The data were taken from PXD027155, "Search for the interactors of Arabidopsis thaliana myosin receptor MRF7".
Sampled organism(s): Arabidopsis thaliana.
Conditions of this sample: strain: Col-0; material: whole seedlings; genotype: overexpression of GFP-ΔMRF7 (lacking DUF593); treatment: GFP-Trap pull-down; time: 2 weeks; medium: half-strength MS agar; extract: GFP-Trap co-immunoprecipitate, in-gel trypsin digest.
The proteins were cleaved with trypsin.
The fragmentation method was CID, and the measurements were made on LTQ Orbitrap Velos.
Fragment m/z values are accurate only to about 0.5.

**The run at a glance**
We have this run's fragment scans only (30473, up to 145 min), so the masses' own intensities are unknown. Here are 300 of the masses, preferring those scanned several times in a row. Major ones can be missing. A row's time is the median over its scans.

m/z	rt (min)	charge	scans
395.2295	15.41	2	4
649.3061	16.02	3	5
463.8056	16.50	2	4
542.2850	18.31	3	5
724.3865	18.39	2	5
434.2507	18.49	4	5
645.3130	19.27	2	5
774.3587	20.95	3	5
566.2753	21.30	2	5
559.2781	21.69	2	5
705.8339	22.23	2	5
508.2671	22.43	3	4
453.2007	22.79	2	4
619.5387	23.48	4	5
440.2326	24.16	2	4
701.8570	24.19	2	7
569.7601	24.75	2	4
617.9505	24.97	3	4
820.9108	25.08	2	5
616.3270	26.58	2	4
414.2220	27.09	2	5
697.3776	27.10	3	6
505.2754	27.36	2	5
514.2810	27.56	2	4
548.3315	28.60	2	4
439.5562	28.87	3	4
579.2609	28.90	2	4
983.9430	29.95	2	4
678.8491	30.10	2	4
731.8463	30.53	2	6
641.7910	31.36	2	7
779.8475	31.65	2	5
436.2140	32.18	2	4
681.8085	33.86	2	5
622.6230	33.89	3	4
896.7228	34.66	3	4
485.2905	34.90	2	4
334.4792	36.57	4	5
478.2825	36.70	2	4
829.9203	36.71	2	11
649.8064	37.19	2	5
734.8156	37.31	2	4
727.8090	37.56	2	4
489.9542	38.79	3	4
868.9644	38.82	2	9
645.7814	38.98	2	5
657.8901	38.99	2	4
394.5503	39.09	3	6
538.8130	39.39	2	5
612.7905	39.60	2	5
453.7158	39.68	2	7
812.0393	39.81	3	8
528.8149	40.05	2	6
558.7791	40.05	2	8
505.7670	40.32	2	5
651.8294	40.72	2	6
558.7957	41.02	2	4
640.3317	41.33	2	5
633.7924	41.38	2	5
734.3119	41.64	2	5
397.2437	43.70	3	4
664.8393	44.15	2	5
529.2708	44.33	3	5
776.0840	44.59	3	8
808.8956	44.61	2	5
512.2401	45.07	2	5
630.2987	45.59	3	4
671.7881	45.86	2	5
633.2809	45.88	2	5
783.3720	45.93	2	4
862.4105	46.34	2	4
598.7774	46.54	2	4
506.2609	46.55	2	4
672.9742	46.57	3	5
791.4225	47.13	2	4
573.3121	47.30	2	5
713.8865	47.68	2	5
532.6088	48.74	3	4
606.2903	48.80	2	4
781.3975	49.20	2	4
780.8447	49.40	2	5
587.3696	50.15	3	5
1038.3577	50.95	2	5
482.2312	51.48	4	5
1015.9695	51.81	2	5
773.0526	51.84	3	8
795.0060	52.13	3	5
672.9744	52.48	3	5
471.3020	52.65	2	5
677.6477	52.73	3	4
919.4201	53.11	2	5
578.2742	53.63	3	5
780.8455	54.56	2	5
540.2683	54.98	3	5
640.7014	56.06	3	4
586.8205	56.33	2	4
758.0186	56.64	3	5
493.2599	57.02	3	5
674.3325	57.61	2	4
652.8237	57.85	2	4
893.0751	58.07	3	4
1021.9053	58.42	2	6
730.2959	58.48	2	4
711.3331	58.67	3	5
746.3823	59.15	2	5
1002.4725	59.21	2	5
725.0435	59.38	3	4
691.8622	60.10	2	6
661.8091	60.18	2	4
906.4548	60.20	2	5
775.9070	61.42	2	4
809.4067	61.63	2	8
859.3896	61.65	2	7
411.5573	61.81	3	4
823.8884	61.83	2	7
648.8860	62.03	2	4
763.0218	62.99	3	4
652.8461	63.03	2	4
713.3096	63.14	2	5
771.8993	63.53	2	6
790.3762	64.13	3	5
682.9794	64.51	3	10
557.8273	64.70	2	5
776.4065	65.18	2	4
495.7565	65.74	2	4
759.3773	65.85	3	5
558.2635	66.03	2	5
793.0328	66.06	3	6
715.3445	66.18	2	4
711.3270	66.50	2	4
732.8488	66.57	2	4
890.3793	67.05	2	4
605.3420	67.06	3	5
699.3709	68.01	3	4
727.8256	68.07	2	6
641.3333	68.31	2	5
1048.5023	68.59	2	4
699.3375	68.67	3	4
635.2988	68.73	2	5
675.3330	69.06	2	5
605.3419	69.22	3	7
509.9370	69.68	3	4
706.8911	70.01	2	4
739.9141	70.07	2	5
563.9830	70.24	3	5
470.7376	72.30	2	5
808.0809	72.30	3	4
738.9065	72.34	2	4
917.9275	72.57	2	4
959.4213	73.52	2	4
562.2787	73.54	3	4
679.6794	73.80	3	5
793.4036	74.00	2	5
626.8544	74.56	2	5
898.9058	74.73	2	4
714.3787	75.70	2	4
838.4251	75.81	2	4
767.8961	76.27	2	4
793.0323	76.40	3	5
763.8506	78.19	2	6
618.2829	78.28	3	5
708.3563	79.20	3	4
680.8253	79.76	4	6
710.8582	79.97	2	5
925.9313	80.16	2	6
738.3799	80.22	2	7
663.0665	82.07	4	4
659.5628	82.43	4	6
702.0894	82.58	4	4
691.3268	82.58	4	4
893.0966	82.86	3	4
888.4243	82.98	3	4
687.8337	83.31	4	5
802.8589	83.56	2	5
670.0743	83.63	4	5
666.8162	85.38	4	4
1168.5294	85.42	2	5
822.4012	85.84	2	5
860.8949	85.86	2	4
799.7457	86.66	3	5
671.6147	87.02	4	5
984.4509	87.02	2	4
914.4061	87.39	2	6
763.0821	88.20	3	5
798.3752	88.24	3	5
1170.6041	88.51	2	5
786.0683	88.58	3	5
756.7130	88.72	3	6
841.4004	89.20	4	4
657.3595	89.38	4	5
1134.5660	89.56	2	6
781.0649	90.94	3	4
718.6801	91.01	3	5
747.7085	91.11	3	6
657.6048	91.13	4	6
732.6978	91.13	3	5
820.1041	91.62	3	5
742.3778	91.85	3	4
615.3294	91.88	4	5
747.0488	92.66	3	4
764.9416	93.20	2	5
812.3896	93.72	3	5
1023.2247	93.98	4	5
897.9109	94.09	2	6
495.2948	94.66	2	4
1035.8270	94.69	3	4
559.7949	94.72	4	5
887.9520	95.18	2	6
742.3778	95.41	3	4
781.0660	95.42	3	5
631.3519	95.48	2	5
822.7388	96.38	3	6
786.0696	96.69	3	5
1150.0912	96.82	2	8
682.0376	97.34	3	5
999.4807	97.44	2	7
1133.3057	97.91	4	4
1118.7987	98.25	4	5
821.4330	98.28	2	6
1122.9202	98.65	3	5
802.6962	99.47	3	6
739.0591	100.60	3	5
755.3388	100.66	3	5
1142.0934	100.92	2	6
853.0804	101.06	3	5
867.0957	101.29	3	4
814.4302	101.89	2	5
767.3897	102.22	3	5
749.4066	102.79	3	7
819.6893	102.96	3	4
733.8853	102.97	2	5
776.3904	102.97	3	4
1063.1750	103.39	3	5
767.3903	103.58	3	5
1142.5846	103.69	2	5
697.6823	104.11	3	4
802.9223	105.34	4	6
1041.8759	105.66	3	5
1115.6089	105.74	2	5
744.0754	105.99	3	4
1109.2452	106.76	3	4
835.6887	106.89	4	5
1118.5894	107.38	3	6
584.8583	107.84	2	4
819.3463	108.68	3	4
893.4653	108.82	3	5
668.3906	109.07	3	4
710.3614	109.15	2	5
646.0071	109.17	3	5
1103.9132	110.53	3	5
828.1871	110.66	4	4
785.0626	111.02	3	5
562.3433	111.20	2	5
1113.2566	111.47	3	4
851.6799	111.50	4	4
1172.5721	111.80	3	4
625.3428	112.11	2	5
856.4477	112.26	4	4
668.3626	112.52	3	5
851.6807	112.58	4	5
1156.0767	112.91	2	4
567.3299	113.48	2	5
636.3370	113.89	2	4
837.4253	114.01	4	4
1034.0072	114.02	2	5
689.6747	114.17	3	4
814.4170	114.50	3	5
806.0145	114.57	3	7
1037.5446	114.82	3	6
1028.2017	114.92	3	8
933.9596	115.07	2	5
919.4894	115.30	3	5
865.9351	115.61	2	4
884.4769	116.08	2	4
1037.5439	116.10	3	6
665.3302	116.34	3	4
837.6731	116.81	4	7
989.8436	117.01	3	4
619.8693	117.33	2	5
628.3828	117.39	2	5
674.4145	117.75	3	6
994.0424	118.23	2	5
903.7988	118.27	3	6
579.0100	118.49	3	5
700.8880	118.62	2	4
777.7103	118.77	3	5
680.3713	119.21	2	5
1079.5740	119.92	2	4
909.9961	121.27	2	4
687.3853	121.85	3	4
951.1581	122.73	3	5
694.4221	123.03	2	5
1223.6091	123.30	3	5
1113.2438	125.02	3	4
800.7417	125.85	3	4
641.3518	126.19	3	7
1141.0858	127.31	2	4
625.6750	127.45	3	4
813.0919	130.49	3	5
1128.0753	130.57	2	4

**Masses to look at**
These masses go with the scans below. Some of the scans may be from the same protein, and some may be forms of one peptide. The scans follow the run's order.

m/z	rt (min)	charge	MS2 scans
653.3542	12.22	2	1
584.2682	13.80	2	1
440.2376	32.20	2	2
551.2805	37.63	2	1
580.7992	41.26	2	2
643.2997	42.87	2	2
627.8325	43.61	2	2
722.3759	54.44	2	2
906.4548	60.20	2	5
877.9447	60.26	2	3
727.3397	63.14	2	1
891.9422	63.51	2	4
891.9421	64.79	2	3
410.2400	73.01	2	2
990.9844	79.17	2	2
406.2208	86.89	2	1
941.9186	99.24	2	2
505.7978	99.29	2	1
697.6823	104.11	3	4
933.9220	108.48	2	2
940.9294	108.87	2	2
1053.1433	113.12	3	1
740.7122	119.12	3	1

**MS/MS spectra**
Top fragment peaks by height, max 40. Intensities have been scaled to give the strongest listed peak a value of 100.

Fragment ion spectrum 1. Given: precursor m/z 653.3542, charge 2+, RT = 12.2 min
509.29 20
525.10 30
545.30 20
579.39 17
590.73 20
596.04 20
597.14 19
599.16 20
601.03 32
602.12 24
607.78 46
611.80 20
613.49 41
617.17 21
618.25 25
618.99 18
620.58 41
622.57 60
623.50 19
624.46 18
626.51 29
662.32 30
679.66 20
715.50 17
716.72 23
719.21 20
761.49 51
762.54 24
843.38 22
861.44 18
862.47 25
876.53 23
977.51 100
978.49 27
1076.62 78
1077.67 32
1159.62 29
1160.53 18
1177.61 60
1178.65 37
Peak assignments:
  662.32 y6
  761.49 y7 +V
  876.53 y8 +D
  977.51 y9 +T
  1076.62 y10 +V
  1177.61 y11 +T
  545.30 b5
  715.50 b7 +VA
  843.38 b8 +Q
  1159.62 b11 +QTS
  762.54 y7 13C
  978.49 y9 13C
  1077.67 y10 13C
  1160.53 b11 13C
  1178.65 y11 13C
Ranking:
#1 KTVTDVAQQTSK [confident, 99%]

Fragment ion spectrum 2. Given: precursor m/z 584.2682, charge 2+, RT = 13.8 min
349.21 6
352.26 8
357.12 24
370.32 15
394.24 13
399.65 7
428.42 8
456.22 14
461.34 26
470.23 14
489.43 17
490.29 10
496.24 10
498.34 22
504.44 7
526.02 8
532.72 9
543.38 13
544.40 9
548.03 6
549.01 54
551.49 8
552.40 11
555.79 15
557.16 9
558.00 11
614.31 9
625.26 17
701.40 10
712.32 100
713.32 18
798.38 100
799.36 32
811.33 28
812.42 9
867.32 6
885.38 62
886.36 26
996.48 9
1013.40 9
Peak assignments:
  349.21 y3 +SSR
  496.24 y4 +M[+15.9949]
  625.26 y5 +E
  712.32 y6 +S
  811.33 y7 +V
  470.23 y8++ +Q
  357.12 b3 +LDQ
  456.22 b4 +V
  543.38 b5 +S
  713.32 y6 13C
  812.42 y7 13C
Ranking:
#1 LDQVSEM[+15.9949]SSR [confident, 99%]

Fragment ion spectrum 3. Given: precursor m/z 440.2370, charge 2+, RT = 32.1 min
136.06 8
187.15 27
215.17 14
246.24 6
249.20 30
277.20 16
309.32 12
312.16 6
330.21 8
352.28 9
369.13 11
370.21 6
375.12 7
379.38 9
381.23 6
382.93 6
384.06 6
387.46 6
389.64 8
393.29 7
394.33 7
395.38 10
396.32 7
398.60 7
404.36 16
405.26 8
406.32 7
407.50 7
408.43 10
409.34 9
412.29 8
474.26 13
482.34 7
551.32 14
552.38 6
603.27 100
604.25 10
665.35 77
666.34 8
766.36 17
Peak assignments:
  404.36 y3 +QTR
  551.32 y4 +F
  665.35 y5 +N
  389.64 y6++ +L
  215.17 b2 +TL
  312.16 b3-NH3
  187.15 a2
  552.38 y4 13C
  666.34 y5 13C
Ranking:
#1 TLNFQTR [probable, 90%]

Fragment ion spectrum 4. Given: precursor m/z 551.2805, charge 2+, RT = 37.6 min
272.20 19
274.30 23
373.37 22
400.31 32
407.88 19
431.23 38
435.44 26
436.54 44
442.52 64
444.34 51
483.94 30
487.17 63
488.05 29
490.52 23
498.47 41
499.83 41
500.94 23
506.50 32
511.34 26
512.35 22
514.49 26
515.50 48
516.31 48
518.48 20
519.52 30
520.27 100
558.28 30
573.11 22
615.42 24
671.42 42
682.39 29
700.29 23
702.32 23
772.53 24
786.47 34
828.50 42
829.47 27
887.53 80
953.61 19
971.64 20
Peak assignments:
  400.31 y3 +PQR
  487.17 y4 +S
  558.28 y5 +A
  671.42 y6 +I
  786.47 y7 +D
  431.23 b4
  615.42 b6 +IA
  702.32 b7 +S
Ranking:
#1 SDIDIASPQR [confident, 99%]

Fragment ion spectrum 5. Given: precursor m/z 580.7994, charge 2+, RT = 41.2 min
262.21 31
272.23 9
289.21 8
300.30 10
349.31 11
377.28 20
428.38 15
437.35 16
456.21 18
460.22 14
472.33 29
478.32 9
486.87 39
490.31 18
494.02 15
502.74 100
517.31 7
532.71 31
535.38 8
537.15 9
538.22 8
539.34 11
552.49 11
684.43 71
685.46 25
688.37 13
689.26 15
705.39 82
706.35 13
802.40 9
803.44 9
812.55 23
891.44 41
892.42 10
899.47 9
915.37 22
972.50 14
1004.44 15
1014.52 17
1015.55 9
Peak assignments:
  262.21 y2 +SR
  377.28 y3 +D
  490.31 y4 +L
  289.21 y5++ +S
  705.39 y6 +Q
  891.44 y7 +E[+57.0215]
  1004.44 y8 +I
  502.74 y8++
  552.49 y9++ +V
  456.21 b4
  899.47 b8
  472.33 y4-H2O
  688.37 y6-NH3
  428.38 a4
  706.35 y6 13C
  892.42 y7 13C
Ranking:
#1 GVIE[+57.0215]QSLDSR [probable, 90%]

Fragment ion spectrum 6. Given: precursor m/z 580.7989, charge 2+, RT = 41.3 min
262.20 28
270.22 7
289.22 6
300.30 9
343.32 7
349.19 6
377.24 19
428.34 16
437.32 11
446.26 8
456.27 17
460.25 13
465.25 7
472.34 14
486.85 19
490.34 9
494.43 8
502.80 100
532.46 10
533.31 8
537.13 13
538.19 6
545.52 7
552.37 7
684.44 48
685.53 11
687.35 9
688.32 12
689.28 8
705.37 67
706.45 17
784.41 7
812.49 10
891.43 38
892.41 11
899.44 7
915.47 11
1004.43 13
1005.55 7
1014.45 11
Same precursor as scan 5 and at about the same time. Shared peaks include that scan's y3, y4, y5++, y6, y7, y8, y8++ and y9++.
Peak assignments:
  262.20 y2 +SR
  377.24 y3 +D
  490.34 y4 +L
  289.22 y5++ +S
  705.37 y6 +Q
  891.43 y7 +E[+57.0215]
  446.26 y7++
  1004.43 y8 +I
  502.80 y8++
  552.37 y9++ +V
  270.22 b3 +GVI
  456.27 b4 +E[+57.0215]
  784.41 b7 +QSL
  899.44 b8 +D
  472.34 y4-H2O
  687.35 y6-H2O
  688.32 y6-NH3
  437.32 y7-H2O++
  428.34 a4
  706.45 y6 13C
  892.41 y7 13C
  1005.55 y8 13C
Ranking:
#1 GVIE[+57.0215]QSLDSR [probable, 90%]

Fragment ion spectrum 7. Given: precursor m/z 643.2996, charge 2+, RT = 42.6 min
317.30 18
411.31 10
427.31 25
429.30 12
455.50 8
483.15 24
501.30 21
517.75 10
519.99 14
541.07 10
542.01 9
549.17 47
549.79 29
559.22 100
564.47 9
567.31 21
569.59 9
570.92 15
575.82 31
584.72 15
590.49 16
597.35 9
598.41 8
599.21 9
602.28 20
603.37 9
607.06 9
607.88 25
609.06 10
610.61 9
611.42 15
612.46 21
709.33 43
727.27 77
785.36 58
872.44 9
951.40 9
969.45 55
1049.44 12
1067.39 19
Peak assignments:
  559.22 y5
  785.36 y7 +PE
  872.44 y8 +S
  969.45 y9 +P
  501.30 b5
  727.27 b7 +PE
  1067.39 b10 +PNE
  951.40 y9-H2O
  483.15 b5-H2O
  709.33 b7-H2O
  1049.44 b10-H2O
Ranking:
#1 SQTPSPEPNETV [confident, 99%]

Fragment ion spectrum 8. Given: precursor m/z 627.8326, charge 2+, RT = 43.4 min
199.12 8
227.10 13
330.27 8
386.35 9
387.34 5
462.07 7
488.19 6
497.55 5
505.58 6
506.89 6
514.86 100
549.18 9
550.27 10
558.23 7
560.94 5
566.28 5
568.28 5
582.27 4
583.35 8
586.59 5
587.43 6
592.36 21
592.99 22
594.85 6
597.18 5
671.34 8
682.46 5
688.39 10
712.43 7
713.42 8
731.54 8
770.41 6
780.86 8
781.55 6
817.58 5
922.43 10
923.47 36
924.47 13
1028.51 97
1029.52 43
Peak assignments:
  488.19 y4
  587.43 y5 +V
  688.39 y6 +T
  817.58 y7 +E
  1028.51 y9 +PN
  514.86 y9++
  227.10 b2 +PE
  671.34 y6-NH3
  549.18 b5-H2O
  550.27 b5-NH3
  199.12 a2
  1029.52 y9 13C
Ranking:
#1 PEPNETVLVEK [confident, 99%]

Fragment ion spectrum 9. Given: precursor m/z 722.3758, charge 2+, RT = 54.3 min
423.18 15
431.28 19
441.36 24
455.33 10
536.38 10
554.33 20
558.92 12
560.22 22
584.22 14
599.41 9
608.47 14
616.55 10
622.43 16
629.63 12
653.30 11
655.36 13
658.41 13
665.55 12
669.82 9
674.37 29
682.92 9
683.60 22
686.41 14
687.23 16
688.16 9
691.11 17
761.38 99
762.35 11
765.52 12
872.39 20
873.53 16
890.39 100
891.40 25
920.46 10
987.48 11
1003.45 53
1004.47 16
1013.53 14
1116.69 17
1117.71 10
Peak assignments:
  431.28 y3 +QQR
  560.22 y4 +E
  674.37 y5 +N
  761.38 y6 +S
  890.39 y7 +E
  1003.45 y8 +L
  1116.69 y9 +L
  558.92 y9++
  608.47 y10++ +V
  441.36 b4
  554.33 b5 +L
  1013.53 b9
  872.39 y7-H2O
  536.38 b5-H2O
  762.35 y6 13C
  891.40 y7 13C
  1004.47 y8 13C
  1117.71 y9 13C
Ranking:
#1 EVVLLESNEQQR [confident, 99%]

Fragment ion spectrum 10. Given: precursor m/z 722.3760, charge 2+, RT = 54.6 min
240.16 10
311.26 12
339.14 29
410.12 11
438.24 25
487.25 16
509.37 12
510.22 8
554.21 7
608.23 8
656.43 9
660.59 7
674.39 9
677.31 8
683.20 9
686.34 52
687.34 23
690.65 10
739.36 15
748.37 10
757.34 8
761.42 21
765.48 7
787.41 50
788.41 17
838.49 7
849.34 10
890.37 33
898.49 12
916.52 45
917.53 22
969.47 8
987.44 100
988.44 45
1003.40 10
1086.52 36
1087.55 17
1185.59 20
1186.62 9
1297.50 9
Peak assignments:
  686.34 y6
  787.41 y7 +T
  916.52 y8 +E
  987.44 y9 +A
  1086.52 y10 +V
  1185.59 y11 +V
  656.43 b6
  757.34 b7 +T
  898.49 y8-H2O
  969.47 y9-H2O
  240.16 b2-H2O
  339.14 b3-H2O
  438.24 b4-H2O
  509.37 b5-H2O
  739.36 b7-H2O
  687.34 y6 13C
  788.41 y7 13C
  917.53 y8 13C
  988.44 y9 13C
  1087.55 y10 13C
  1186.62 y11 13C
Ranking:
#1 EQVVAETPVDEVK isolated at M+1 [probable, 90%]

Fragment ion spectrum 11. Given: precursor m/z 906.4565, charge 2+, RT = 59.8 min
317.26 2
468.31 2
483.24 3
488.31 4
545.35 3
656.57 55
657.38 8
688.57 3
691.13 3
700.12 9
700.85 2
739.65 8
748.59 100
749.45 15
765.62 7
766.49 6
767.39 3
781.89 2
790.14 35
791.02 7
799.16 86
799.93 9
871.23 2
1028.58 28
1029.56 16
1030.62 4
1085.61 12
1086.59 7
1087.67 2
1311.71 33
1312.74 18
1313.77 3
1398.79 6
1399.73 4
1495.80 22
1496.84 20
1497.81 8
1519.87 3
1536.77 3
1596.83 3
Peak assignments: -
Ranking: unassigned

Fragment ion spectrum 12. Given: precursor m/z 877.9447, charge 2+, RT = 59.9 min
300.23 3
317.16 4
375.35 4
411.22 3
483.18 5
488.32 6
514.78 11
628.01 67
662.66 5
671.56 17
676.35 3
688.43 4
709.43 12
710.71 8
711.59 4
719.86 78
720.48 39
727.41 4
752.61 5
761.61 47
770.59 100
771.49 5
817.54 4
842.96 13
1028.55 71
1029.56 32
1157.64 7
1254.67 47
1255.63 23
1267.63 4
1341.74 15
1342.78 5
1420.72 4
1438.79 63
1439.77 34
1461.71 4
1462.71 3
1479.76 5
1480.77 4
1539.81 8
Against scan 7, the neutral mass is about 469.29 Da heavier. The peaks in common include scan 7's b7. Moved by the same mass: scan 7's y5 to 1028.55 (y9 here), y7 to 1254.67 (y11 here), y8 to 1341.74 (y12 here), y9 to 1438.79 (y13 here).
Peak assignments:
  375.35 y3 +VEK
  488.32 y4 +L
  688.43 y6 +TV
  817.54 y7 +E
  1028.55 y9 +PN
  514.78 y9++
  1157.64 y10 +E
  1254.67 y11 +P
  628.01 y11++
  1341.74 y12 +S
  671.56 y12++
  1438.79 y13 +P
  719.86 y13++
  1539.81 y14 +T
  770.59 y14++
  317.16 b3 +SQT
  727.41 b7
  1267.63 b12
  1479.76 b14 +LV
  1420.72 y13-H2O
  761.61 y14-H2O++
  300.23 b3-NH3
  483.18 b5-H2O
  709.43 b7-H2O
  1461.71 b14-H2O
  1029.56 y9 13C
  1255.63 y11 13C
  1342.78 y12 13C
  1439.77 y13 13C
  1480.77 b14 13C
Ranking:
#1 SQTPSPEPNETVLVEK [confident, 99%]

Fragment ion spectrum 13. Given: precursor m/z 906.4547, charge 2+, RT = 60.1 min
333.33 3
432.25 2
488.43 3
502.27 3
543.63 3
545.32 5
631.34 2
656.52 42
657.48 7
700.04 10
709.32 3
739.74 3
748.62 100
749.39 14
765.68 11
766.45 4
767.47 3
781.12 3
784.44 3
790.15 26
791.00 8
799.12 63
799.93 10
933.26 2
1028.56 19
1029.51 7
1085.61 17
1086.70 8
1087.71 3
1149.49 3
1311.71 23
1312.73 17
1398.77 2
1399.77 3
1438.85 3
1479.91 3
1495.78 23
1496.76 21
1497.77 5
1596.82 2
Peak assignments: -
Ranking: not identified

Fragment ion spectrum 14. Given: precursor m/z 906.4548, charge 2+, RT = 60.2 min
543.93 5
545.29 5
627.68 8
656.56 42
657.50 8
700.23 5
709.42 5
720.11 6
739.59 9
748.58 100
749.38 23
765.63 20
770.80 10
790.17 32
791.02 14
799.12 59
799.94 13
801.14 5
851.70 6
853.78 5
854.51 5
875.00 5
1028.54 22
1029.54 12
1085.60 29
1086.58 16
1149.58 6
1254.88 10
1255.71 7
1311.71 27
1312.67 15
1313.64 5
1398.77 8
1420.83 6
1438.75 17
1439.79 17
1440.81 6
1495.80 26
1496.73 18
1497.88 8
Peak assignments:
  545.29 y4
  1085.60 y9
  1311.71 y11 +PE
  656.56 y11++
  1398.77 y12 +S
  700.23 y12++
  1495.80 y13 +P
  748.58 y13++
  799.12 y14++ +T
  739.59 y13-H2O++
  790.17 y14-H2O++
  709.42 b7-H2O
  1086.58 y9 13C
  1312.67 y11 13C
  1496.73 y13 13C
Ranking:
#1 SQTPSPEPNETVLVE[+57.0215]K [unlikely, 30%]
#2 SQTPSPEPNE[+57.0215]TVLVEK [unlikely, 5%]

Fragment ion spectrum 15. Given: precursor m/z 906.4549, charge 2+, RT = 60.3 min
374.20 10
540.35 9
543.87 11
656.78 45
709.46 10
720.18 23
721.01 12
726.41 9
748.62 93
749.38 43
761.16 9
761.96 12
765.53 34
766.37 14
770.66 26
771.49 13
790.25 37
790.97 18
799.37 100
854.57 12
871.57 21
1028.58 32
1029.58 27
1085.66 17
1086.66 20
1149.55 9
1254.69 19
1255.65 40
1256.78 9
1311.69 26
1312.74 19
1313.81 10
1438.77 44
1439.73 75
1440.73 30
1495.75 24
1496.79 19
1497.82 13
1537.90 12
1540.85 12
Peak assignments:
  1028.58 y9
  1254.69 y11 +PE
  1438.77 y13 +PS
  720.18 y13++
  770.66 y14++ +T
  374.20 b3 +[+57.0215]-SQT
  540.35 b5-H2O
Ranking:
#1 [+57.0215]-SQTPSPEPNETVLVEK [unlikely, 20%]
#2 SQTPSPE[+57.0215]PNETVLVEK [unlikely, 10%]

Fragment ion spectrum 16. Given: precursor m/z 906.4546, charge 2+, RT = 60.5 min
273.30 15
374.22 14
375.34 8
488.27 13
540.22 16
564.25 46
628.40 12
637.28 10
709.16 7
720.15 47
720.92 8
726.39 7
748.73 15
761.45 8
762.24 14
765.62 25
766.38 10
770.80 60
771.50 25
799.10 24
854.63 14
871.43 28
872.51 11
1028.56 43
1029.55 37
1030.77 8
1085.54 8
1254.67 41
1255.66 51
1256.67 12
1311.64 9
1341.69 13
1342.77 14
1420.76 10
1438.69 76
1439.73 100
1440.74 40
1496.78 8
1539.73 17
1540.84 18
Peak assignments:
  488.27 y4
  1028.56 y9
  1254.67 y11 +PE
  1341.69 y12 +S
  1438.69 y13 +P
  720.15 y13++
  1539.73 y14 +T
  770.80 y14++
  273.30 b2 +[+57.0215]-SQ
  374.22 b3 +T
  761.45 y14-H2O++
  540.22 b5-H2O
  637.28 b6-H2O
  1420.76 y13-H2O or b13-NH3
  1540.84 y14 13C
Ranking:
#1 [+57.0215]-SQTPSPEPNETVLVEK [unlikely, 30%]

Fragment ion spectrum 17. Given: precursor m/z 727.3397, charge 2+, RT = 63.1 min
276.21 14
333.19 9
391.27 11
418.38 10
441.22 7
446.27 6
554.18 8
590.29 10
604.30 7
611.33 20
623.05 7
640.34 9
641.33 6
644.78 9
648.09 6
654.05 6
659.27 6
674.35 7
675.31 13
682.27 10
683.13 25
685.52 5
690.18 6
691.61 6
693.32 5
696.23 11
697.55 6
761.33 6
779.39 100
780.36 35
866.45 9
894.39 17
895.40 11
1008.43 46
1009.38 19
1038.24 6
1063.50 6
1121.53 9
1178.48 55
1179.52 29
Peak assignments:
  391.27 y3 +SER
  554.18 y4 +Y
  611.33 y5 +G
  682.27 y6 +A
  779.39 y7 +P
  894.39 y8 +D
  1008.43 y9 +N
  1121.53 y10 +I
  1178.48 y11 +G
  654.05 y12++ +Q
  276.21 b2 +FQ
  333.19 b3 +G
  446.27 b4 +I
  675.31 b6 +ND
  1063.50 b10
  761.33 y7-H2O
  644.78 y12-H2O++
  418.38 a4
  780.36 y7 13C
  895.40 y8 13C
  1009.38 y9 13C
  1179.52 y11 13C
Ranking:
#1 FQGINDPAGYSER [confident, 99%]

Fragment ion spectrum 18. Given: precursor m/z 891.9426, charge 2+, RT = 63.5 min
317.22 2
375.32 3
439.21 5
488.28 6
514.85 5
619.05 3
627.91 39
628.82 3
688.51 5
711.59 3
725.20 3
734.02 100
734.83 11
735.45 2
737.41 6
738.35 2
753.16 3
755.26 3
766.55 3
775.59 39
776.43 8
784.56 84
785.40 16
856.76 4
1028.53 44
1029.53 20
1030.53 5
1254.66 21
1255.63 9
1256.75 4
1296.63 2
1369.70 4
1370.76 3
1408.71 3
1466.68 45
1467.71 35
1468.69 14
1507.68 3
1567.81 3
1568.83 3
Compared with scan 12, the neutral mass is about 28.00 Da heavier. Recurring here: that scan's b3, y3, y4, y6, y9, y9++, y11 and y11++. Moved by the same mass, divided by the ion's charge: that scan's b7 to 755.26, b14 to 1507.68, y12 to 1369.70, y13 to 1466.68, y13++ to 734.02.
Peak assignments:
  375.32 y3 +VEK
  488.28 y4 +L
  688.51 y6 +TV
  1028.53 y9 +PNE
  514.85 y9++
  1254.66 y11 +PE
  627.91 y11++
  1369.70 y12 +S[+27.9949]
  1466.68 y13 +P
  734.02 y13++
  1567.81 y14 +T
  784.56 y14++
  317.22 b3 +SQT
  755.26 b7
  1408.71 b13
  1507.68 b14 +V
  775.59 y14-H2O++
  737.41 b7-H2O
  1029.53 y9 13C
  1255.63 y11 13C
  1370.76 y12 13C
  1467.71 y13 13C
  1568.83 y14 13C
Ranking:
#1 SQTPS[+27.9949]PEPNETVLVEK [probable, 90%]

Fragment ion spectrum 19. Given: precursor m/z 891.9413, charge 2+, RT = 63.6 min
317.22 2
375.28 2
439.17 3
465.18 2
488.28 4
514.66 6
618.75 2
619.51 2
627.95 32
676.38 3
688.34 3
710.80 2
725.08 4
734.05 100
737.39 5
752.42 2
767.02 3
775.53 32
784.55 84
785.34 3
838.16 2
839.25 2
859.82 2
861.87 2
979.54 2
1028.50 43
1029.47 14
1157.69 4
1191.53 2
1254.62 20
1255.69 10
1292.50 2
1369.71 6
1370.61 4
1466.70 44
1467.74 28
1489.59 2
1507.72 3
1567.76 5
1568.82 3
The same precursor as scan 18 and at about the same time. The peaks in common include scan 18's y9++, y11, y11++, y12, y13, y13++, y14 and y14++.
Peak assignments:
  375.28 y3 +VEK
  488.28 y4 +L
  688.34 y6 +TV
  1028.50 y9 +PNE
  514.66 y9++
  1157.69 y10 +E
  1254.62 y11 +P
  627.95 y11++
  1369.71 y12 +S[+27.9949]
  1466.70 y13 +P
  734.05 y13++
  1567.76 y14 +T
  784.55 y14++
  317.22 b3 +SQT
  1507.72 b14
  676.38 y12-H2O++
  775.53 y14-H2O++
  737.39 b7-H2O
  1489.59 b14-H2O
  1029.47 y9 13C
  1255.69 y11 13C
  1370.61 y12 13C
  1467.74 y13 13C
  1568.82 y14 13C
Ranking:
#1 SQTPS[+27.9949]PEPNETVLVEK [probable, 90%]

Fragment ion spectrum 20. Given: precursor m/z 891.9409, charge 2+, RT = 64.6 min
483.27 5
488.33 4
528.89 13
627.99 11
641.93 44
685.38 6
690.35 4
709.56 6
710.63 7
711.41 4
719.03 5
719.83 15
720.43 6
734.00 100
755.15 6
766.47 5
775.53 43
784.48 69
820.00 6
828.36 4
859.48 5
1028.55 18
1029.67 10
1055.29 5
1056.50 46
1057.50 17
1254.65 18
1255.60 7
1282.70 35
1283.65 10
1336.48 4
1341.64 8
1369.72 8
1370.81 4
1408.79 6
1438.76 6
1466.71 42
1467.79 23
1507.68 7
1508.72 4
The same precursor as scan 19. A modification may sit on another residue here, which would move the fragments between the two sites. The peaks in common include scan 19's b14, y4, y12, y13, y13++ and y14++.
Peak assignments:
  488.33 y4
  1056.50 y9
  528.89 y9++
  1282.70 y11 +PE
  641.93 y11++
  1369.72 y12 +S
  685.38 y12++
  1466.71 y13 +P
  734.00 y13++
  784.48 y14++ +T
  1408.79 b13
  1507.68 b14 +V
  828.36 y7-NH3
  775.53 y14-H2O++
  483.27 b5-H2O
  1057.50 y9 13C
  1283.65 y11 13C
  1370.81 y12 13C
  1467.79 y13 13C
  1508.72 b14 13C
Ranking:
#1 SQTPSPEPNET[+27.9949]VLVEK [likely, 80%]
#2 SQTPS[+27.9949]PEPNETVLVEK [unlikely, 5%]

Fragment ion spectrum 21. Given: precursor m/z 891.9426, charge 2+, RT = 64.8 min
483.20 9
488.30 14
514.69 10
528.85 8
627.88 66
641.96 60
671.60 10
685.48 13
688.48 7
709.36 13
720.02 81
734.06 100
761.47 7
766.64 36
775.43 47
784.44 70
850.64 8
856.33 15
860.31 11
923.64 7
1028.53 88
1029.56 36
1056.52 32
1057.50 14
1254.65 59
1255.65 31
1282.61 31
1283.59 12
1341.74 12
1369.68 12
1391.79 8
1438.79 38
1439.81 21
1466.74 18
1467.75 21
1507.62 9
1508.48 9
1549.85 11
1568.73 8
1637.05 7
Same precursor as scan 18. Recurring here: that scan's y9, y9++, y11, y11++, y12, y13, y13++ and y14++.
Peak assignments:
  488.30 y4
  688.48 y6 +TV
  1028.53 y9 +PNE
  514.69 y9++
  1254.65 y11 +PE
  627.88 y11++
  1369.68 y12 +S[+27.9949]
  685.48 y12++
  1466.74 y13 +P
  734.06 y13++
  784.44 y14++ +T
  1507.62 b14
  1549.85 y14-H2O
  1391.79 b13-NH3
  1029.56 y9 13C
  1255.65 y11 13C
  1508.48 b14 13C
Ranking:
#1 SQTPS[+27.9949]PEPNETVLVEK [possible, 60%]
#2 SQT[+27.9949]PSPEPNETVLVEK [unlikely, 15%]
#3 SQTPSPEPNET[+27.9949]VLVEK [unlikely, 10%]

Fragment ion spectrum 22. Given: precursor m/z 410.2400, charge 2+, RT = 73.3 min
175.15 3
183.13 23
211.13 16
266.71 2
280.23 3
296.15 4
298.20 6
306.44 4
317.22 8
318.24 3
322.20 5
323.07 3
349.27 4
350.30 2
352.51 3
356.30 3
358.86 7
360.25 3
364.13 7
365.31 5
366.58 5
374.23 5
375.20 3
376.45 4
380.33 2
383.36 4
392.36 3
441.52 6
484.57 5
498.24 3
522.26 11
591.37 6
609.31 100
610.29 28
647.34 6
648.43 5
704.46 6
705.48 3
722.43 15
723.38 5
Peak assignments:
  175.15 y1 +R
  322.20 y2 +F
  522.26 y4 +LS
  609.31 y5 +S
  722.43 y6 +L
  211.13 b2 +PL
  298.20 b3 +S
  498.24 b5 +LS
  591.37 y5-H2O
  704.46 y6-H2O
  280.23 b3-H2O
  183.13 a2
  610.29 y5 13C
  723.38 y6 13C
Ranking:
#1 PLSLSFR [confident, 99%]

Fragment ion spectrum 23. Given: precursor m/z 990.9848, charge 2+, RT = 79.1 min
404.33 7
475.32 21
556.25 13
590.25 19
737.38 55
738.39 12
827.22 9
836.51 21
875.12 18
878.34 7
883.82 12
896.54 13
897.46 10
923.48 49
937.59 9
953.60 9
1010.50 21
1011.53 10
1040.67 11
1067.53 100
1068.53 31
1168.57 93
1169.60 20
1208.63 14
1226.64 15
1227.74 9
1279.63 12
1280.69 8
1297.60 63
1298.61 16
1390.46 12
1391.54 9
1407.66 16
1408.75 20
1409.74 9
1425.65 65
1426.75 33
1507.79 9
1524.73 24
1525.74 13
Peak assignments:
  404.33 y3 +TQR
  475.32 y4 +A
  590.25 y5 +D
  737.38 y6 +F
  836.51 y7 +V
  923.48 y8 +S
  1010.50 y9 +S
  1067.53 y10 +G
  1168.57 y11 +T
  1297.60 y12 +E
  1425.65 y13 +Q
  1524.73 y14 +V
  827.22 y15++ +Q
  556.25 b5
  1279.63 y12-H2O
  1407.66 y13-H2O
  1507.79 y14-NH3
  875.12 y16-H2O++
  896.54 b8-H2O
  1226.64 b12-H2O
  738.39 y6 13C
  1011.53 y9 13C
  1068.53 y10 13C
  1169.60 y11 13C
  1227.74 b12-H2O 13C
  1280.69 y12-H2O 13C
  1298.61 y12 13C
  1426.75 y13 13C
  1525.74 y14 13C
Ranking:
#1 TINQVQETGSSVFDATQR [confident, 99%]

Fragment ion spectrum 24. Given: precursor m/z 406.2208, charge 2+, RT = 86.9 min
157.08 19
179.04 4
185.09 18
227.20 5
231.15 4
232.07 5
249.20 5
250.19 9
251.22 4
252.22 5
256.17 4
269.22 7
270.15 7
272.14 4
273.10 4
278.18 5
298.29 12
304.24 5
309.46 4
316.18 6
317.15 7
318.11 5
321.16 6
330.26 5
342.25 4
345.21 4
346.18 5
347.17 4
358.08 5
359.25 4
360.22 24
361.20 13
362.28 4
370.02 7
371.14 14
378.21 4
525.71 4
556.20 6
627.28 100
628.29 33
Peak assignments:
  556.20 y4
  627.28 y5 +A
  185.09 b2 +AI
  256.17 b3 +A
  371.14 b4 +D
  157.08 a2
  628.29 y5 13C
Ranking:
#1 AIADFFK [likely, 80%]

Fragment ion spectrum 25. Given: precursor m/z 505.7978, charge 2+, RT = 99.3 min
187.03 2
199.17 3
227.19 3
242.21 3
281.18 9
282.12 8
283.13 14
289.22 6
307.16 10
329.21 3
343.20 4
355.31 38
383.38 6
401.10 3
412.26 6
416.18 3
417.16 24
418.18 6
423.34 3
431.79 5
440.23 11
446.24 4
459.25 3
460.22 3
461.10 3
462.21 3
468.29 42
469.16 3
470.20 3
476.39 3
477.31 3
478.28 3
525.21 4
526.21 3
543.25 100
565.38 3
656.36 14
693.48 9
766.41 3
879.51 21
Peak assignments:
  446.24 y4
  543.25 y5 +P
  656.36 y6 +L
  227.19 b2 +II
  355.31 b3 +Q
  468.29 b4 +L
  565.38 b5 +P
  693.48 b6 +Q
  879.51 b8 +GE
  525.21 y5-H2O
  766.41 y7-H2O
  199.17 a2
  469.16 b4 13C
Ranking:
#1 IIQLPQGEL [confident, 99%]

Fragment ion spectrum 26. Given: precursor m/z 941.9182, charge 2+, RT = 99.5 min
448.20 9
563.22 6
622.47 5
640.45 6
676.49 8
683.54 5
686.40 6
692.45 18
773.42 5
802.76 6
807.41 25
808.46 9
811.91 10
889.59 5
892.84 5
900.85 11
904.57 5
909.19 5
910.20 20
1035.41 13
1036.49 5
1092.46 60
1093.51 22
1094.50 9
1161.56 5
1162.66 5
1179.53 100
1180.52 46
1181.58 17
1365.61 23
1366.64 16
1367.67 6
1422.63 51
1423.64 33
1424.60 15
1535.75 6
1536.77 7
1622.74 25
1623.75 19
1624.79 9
Peak assignments:
  448.20 y3 +C[+57.0215]IR
  563.22 y4 +D
  692.45 y5 +E
  807.41 y6 +D
  1035.41 y8 +LD
  1092.46 y9 +G
  1179.53 y10 +S
  1365.61 y11 +W
  683.54 y11++
  1422.63 y12 +G
  1535.75 y13 +L
  1622.74 y14 +S
  811.91 y14++
  1161.56 y10-H2O
  686.40 b6-H2O
  773.42 b7-H2O
  676.49 a6
  808.46 y6 13C
  1036.49 y8 13C
  1093.51 y9 13C
  1180.52 y10 13C
  1366.64 y11 13C
  1423.64 y12 13C
  1536.77 y13 13C
  1623.75 y14 13C
Ranking:
#1 LM[+15.9949]SLGWSGLDDEDC[+57.0215]IR [confident, 99%]

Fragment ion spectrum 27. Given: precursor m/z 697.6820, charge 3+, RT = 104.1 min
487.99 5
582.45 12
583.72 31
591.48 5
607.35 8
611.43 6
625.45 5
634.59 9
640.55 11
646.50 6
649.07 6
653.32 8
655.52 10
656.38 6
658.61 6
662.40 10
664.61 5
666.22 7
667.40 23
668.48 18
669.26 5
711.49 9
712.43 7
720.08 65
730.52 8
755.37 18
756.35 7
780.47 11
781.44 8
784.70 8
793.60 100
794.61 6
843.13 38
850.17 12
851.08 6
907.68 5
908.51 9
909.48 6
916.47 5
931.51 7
Peak assignments:
  646.50 y6
  607.35 y11++
  720.08 y13++ +PQ
  843.13 y15++ +VF
  916.47 y16++ +M[+15.9949]
  640.55 y17+++ +S
  653.32 b6
  662.40 y12-H2O++
  793.60 y14++ or y7
Ranking:
#1 GDSM[+15.9949]VFPQGLLHFQLNSGK [possible, 45%]

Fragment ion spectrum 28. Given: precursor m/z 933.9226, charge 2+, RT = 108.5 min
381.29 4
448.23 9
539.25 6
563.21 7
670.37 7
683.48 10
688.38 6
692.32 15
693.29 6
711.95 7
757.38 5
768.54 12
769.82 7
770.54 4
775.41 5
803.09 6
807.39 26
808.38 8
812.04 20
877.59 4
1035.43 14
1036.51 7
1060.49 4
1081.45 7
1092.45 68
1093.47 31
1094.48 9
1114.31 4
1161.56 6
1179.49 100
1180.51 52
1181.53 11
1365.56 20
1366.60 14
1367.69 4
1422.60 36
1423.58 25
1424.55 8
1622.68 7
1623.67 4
Compared with scan 26, this peptide measures about 15.99 Da lighter. Recurring here: scan 26's y8, y9, y10, y11, y11++, y12, y14 and y14++.
Peak assignments:
  448.23 y3 +C[+57.0215]IR
  563.21 y4 +D
  692.32 y5 +E
  807.39 y6 +D
  1035.43 y8 +LD
  1092.45 y9 +G
  1179.49 y10 +S
  1365.56 y11 +W
  683.48 y11++
  1422.60 y12 +G
  711.95 y12++
  768.54 y13++ +L
  1622.68 y14 +S
  812.04 y14++
  877.59 y15++ +M
  688.38 b6
  775.41 b7 +S
  1060.49 b10 +GLD
  1161.56 y10-H2O
  670.37 b6-H2O
  757.38 b7-H2O
  693.29 y5 13C
  808.38 y6 13C
  1036.51 y8 13C
  1093.47 y9 13C
  1180.51 y10 13C
  1366.60 y11 13C
  1423.58 y12 13C
  1623.67 y14 13C
Ranking:
#1 LMSLGWSGLDDEDC[+57.0215]IR [confident, 99%]

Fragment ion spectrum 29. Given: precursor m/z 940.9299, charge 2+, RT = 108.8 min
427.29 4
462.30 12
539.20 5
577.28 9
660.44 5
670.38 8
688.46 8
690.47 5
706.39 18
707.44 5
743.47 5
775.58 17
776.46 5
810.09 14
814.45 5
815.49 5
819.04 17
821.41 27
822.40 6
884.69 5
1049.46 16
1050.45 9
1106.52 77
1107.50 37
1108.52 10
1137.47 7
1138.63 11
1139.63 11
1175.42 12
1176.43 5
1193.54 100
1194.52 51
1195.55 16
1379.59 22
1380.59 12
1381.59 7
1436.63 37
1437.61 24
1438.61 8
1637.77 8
Compared with scan 28, this peptide measures about 14.01 Da heavier. The peaks in common include scan 28's b6. Shifted by that mass: scan 28's y3 to 462.30, y4 to 577.28, y5 to 706.39, y6 to 821.41, y8 to 1049.46.
Peak assignments:
  462.30 y3 +C[+71.0371]IR
  577.28 y4 +D
  706.39 y5 +E
  821.41 y6 +D
  1049.46 y8 +LD
  1106.52 y9 +G
  1193.54 y10 +S
  1379.59 y11 +W
  690.47 y11++
  1436.63 y12 +G
  819.04 y14++ +SL
  884.69 y15++ +M
  688.46 b6
  810.09 y14-H2O++
  427.29 b4-H2O
  670.38 b6-H2O
  814.45 b8-H2O
  815.49 b8-NH3
  660.44 a6
  775.58 y13++ or b7
  707.44 y5 13C
  822.40 y6 13C
  1050.45 y8 13C
  1107.50 y9 13C
  1194.52 y10 13C
  1380.59 y11 13C
  1437.61 y12 13C
Ranking:
#1 LMSLGWSGLDDEDC[+71.0371]IR [likely, 70%]

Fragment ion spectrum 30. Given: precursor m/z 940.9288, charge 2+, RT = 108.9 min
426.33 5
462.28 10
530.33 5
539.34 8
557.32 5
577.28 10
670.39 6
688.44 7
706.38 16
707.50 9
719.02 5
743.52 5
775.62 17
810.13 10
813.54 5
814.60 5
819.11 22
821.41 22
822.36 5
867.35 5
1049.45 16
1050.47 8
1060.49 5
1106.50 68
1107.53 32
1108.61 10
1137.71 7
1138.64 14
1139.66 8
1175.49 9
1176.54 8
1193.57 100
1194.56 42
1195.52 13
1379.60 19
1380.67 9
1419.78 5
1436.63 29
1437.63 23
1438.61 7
Against scan 28, the neutral mass is about 14.01 Da heavier. The peaks in common include scan 28's b6 and b10. Moved by the same mass: scan 28's y3 to 462.28, y4 to 577.28, y5 to 706.38, y6 to 821.41, y8 to 1049.45.
Peak assignments:
  462.28 y3 +C[+71.0371]IR
  577.28 y4 +D
  706.38 y5 +E
  821.41 y6 +D
  1049.45 y8 +LD
  1106.50 y9 +G
  1193.57 y10 +S
  1379.60 y11 +W
  1436.63 y12 +G
  719.02 y12++
  775.62 y13++ +L
  819.11 y14++ +S
  688.44 b6
  1060.49 b10
  1419.78 b13 +DED
  810.13 y14-H2O++
  670.39 b6-H2O
  1175.49 b11 or y10-H2O
  707.50 y5 13C
  822.36 y6 13C
  1050.47 y8 13C
  1107.53 y9 13C
  1194.56 y10 13C
  1380.67 y11 13C
  1437.63 y12 13C
Ranking:
#1 LMSLGWSGLDDEDC[+71.0371]IR [likely, 70%]

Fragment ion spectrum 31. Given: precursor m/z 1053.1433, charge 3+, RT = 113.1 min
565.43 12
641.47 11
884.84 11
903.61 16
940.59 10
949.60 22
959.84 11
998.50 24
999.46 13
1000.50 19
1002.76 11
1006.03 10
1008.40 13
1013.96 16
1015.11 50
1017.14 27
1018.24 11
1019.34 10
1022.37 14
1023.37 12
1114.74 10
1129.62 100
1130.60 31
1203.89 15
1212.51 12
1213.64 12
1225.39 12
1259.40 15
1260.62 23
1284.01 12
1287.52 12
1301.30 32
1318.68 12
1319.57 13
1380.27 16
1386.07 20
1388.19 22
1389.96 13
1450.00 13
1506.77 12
Peak assignments:
  641.47 y7
  903.61 y9 +DF
  1129.62 y11 +PE
  565.43 y11++
  1260.62 y12 +M
  1301.30 y22++
  1318.68 b11
  884.84 b14++ +C[+57.0215]E[+14.0157]F
  949.60 b15++ +E
  1015.11 b16++ +M
  1259.40 b20++
  1287.52 b21++ +G
  1386.07 b23++ +PV
  1450.00 b25++ +GA
  940.59 b15-H2O++
  1006.03 b16-H2O++
Ranking:
#1 VWAEAPDEKYEC[+57.0215]E[+14.0157]FEMPEDFGPVGAIK [unlikely, 20%]
#2 VWAEAPDEK[+14.0157]YEC[+57.0215]EFEMPEDFGPVGAIK [unlikely, 5%]
#3 VWAEAPDEKYE[+14.0157]C[+57.0215]EFEMPEDFGPVGAIK [unlikely, 5%]

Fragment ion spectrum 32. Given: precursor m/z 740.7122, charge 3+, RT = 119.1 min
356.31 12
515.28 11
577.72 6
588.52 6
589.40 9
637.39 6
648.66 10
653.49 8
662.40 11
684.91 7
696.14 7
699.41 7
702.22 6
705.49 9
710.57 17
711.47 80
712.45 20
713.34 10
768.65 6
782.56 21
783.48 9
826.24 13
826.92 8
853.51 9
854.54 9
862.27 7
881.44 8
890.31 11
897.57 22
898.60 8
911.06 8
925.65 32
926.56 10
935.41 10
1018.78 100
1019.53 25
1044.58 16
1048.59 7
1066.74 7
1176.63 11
Peak assignments:
  515.28 y4
  711.47 y6 +PV
  356.31 y6++
  782.56 y7 +A
  897.57 y8 +D
  1044.58 y9 +F
  768.65 y13++
  826.24 y14++ +D
  890.31 y15++ +Q
  925.65 y16++ +A
  1018.78 y18++ +GE
  935.41 b9
  1048.59 b10 +L
  1176.63 b11 +Q
  662.40 b12++ +F
  853.51 b16++
  653.49 b12-H2O++
  881.44 y15-NH3++ or y15-H2O++
  712.45 y6 13C
  783.48 y7 13C
  898.60 y8 13C
Ranking:
#1 ALGEAQDDILQFDAPVLINR with a sodium ion in place of a proton (+21.982 Da); the site is not settled [probable, 90%]

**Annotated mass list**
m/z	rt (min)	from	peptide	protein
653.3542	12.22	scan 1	KTVTDVAQQTSK	CAS
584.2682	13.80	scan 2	LDQVSEM[+15.9949]SSR	SEC221
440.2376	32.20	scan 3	TLNFQTR	ABCG36
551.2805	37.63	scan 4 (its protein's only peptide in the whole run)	SDIDIASPQR	PAP11 (rests on one peptide)
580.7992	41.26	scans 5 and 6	GVIE[+57.0215]QSLDSR	GTD-binding domain-containing protein (A0A1P8AZT2)
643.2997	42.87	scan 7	SQTPSPEPNETV	GTD-binding domain-containing protein (A0A1P8AZT2)
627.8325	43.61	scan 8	PEPNETVLVEK	GTD-binding domain-containing protein (A0A1P8AZT2)
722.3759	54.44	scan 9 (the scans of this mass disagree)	EVVLLESNEQQR	ATP4
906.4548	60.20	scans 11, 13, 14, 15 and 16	SQTPSPEPNETVLVE[+57.0215]K (only a guess)	GTD-binding domain-containing protein (A0A1P8AZT2), if the peptide is right
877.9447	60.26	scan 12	SQTPSPEPNETVLVEK	GTD-binding domain-containing protein (A0A1P8AZT2)
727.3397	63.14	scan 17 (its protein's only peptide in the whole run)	FQGINDPAGYSER	NAD(P)-binding Rossmann-fold superfamily protein (A0A178VUD5) (rests on one peptide)
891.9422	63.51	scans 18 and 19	SQTPS[+27.9949]PEPNETVLVEK	GTD-binding domain-containing protein (A0A1P8AZT2)
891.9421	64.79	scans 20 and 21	SQTPSPEPNET[+27.9949]VLVEK (site uncertain)	GTD-binding domain-containing protein (A0A1P8AZT2)
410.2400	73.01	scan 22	PLSLSFR	atpI
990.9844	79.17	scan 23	TINQVQETGSSVFDATQR	CAS
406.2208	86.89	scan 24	AIADFFK (uncertain)	HPCA1, if the peptide is right
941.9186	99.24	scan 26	LM[+15.9949]SLGWSGLDDEDC[+57.0215]IR	GTD-binding domain-containing protein (A0A1P8AZT2)
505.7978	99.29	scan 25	IIQLPQGEL	atpI
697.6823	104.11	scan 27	GDSM[+15.9949]VFPQGLLHFQLNSGK (only a guess)	GER3, if the peptide is right
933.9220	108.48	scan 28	LMSLGWSGLDDEDC[+57.0215]IR	GTD-binding domain-containing protein (A0A1P8AZT2)
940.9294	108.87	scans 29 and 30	LMSLGWSGLDDEDC[+71.0371]IR (uncertain)	GTD-binding domain-containing protein (A0A1P8AZT2), if the peptide is right
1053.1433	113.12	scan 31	VWAEAPDEKYEC[+57.0215]E[+14.0157]FEMPEDFGPVGAIK (only a guess)	LOX2, if the peptide is right
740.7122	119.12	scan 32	ALGEAQDDILQFDAPVLINR and a sodium ion in place of a proton (+21.982 Da), position not fixed by the fragments	LOX2

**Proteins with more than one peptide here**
- Scans 1 and 23: 2 peptides of Calcium sensing receptor, chloroplastic (CAS, Q9FN48). These scans cover residues 76-93 and 154-165 of its 387 residues.
- Scans 5, 6, 7, 8, 12, 18, 19, 20, 21, 26 and 28: 5 peptides of GTD-binding domain-containing protein (At2g24140, A0A1P8AZT2). These scans cover residues 115-130 and 135-160 of its 324 residues. Scans 14, 15, 16, 29 and 30 may belong here too.
- Scans 22 and 25: 2 peptides of ATP synthase subunit a, chloroplastic (atpI, P56758). These scans cover residues 121-129 and 185-191 of its 249 residues.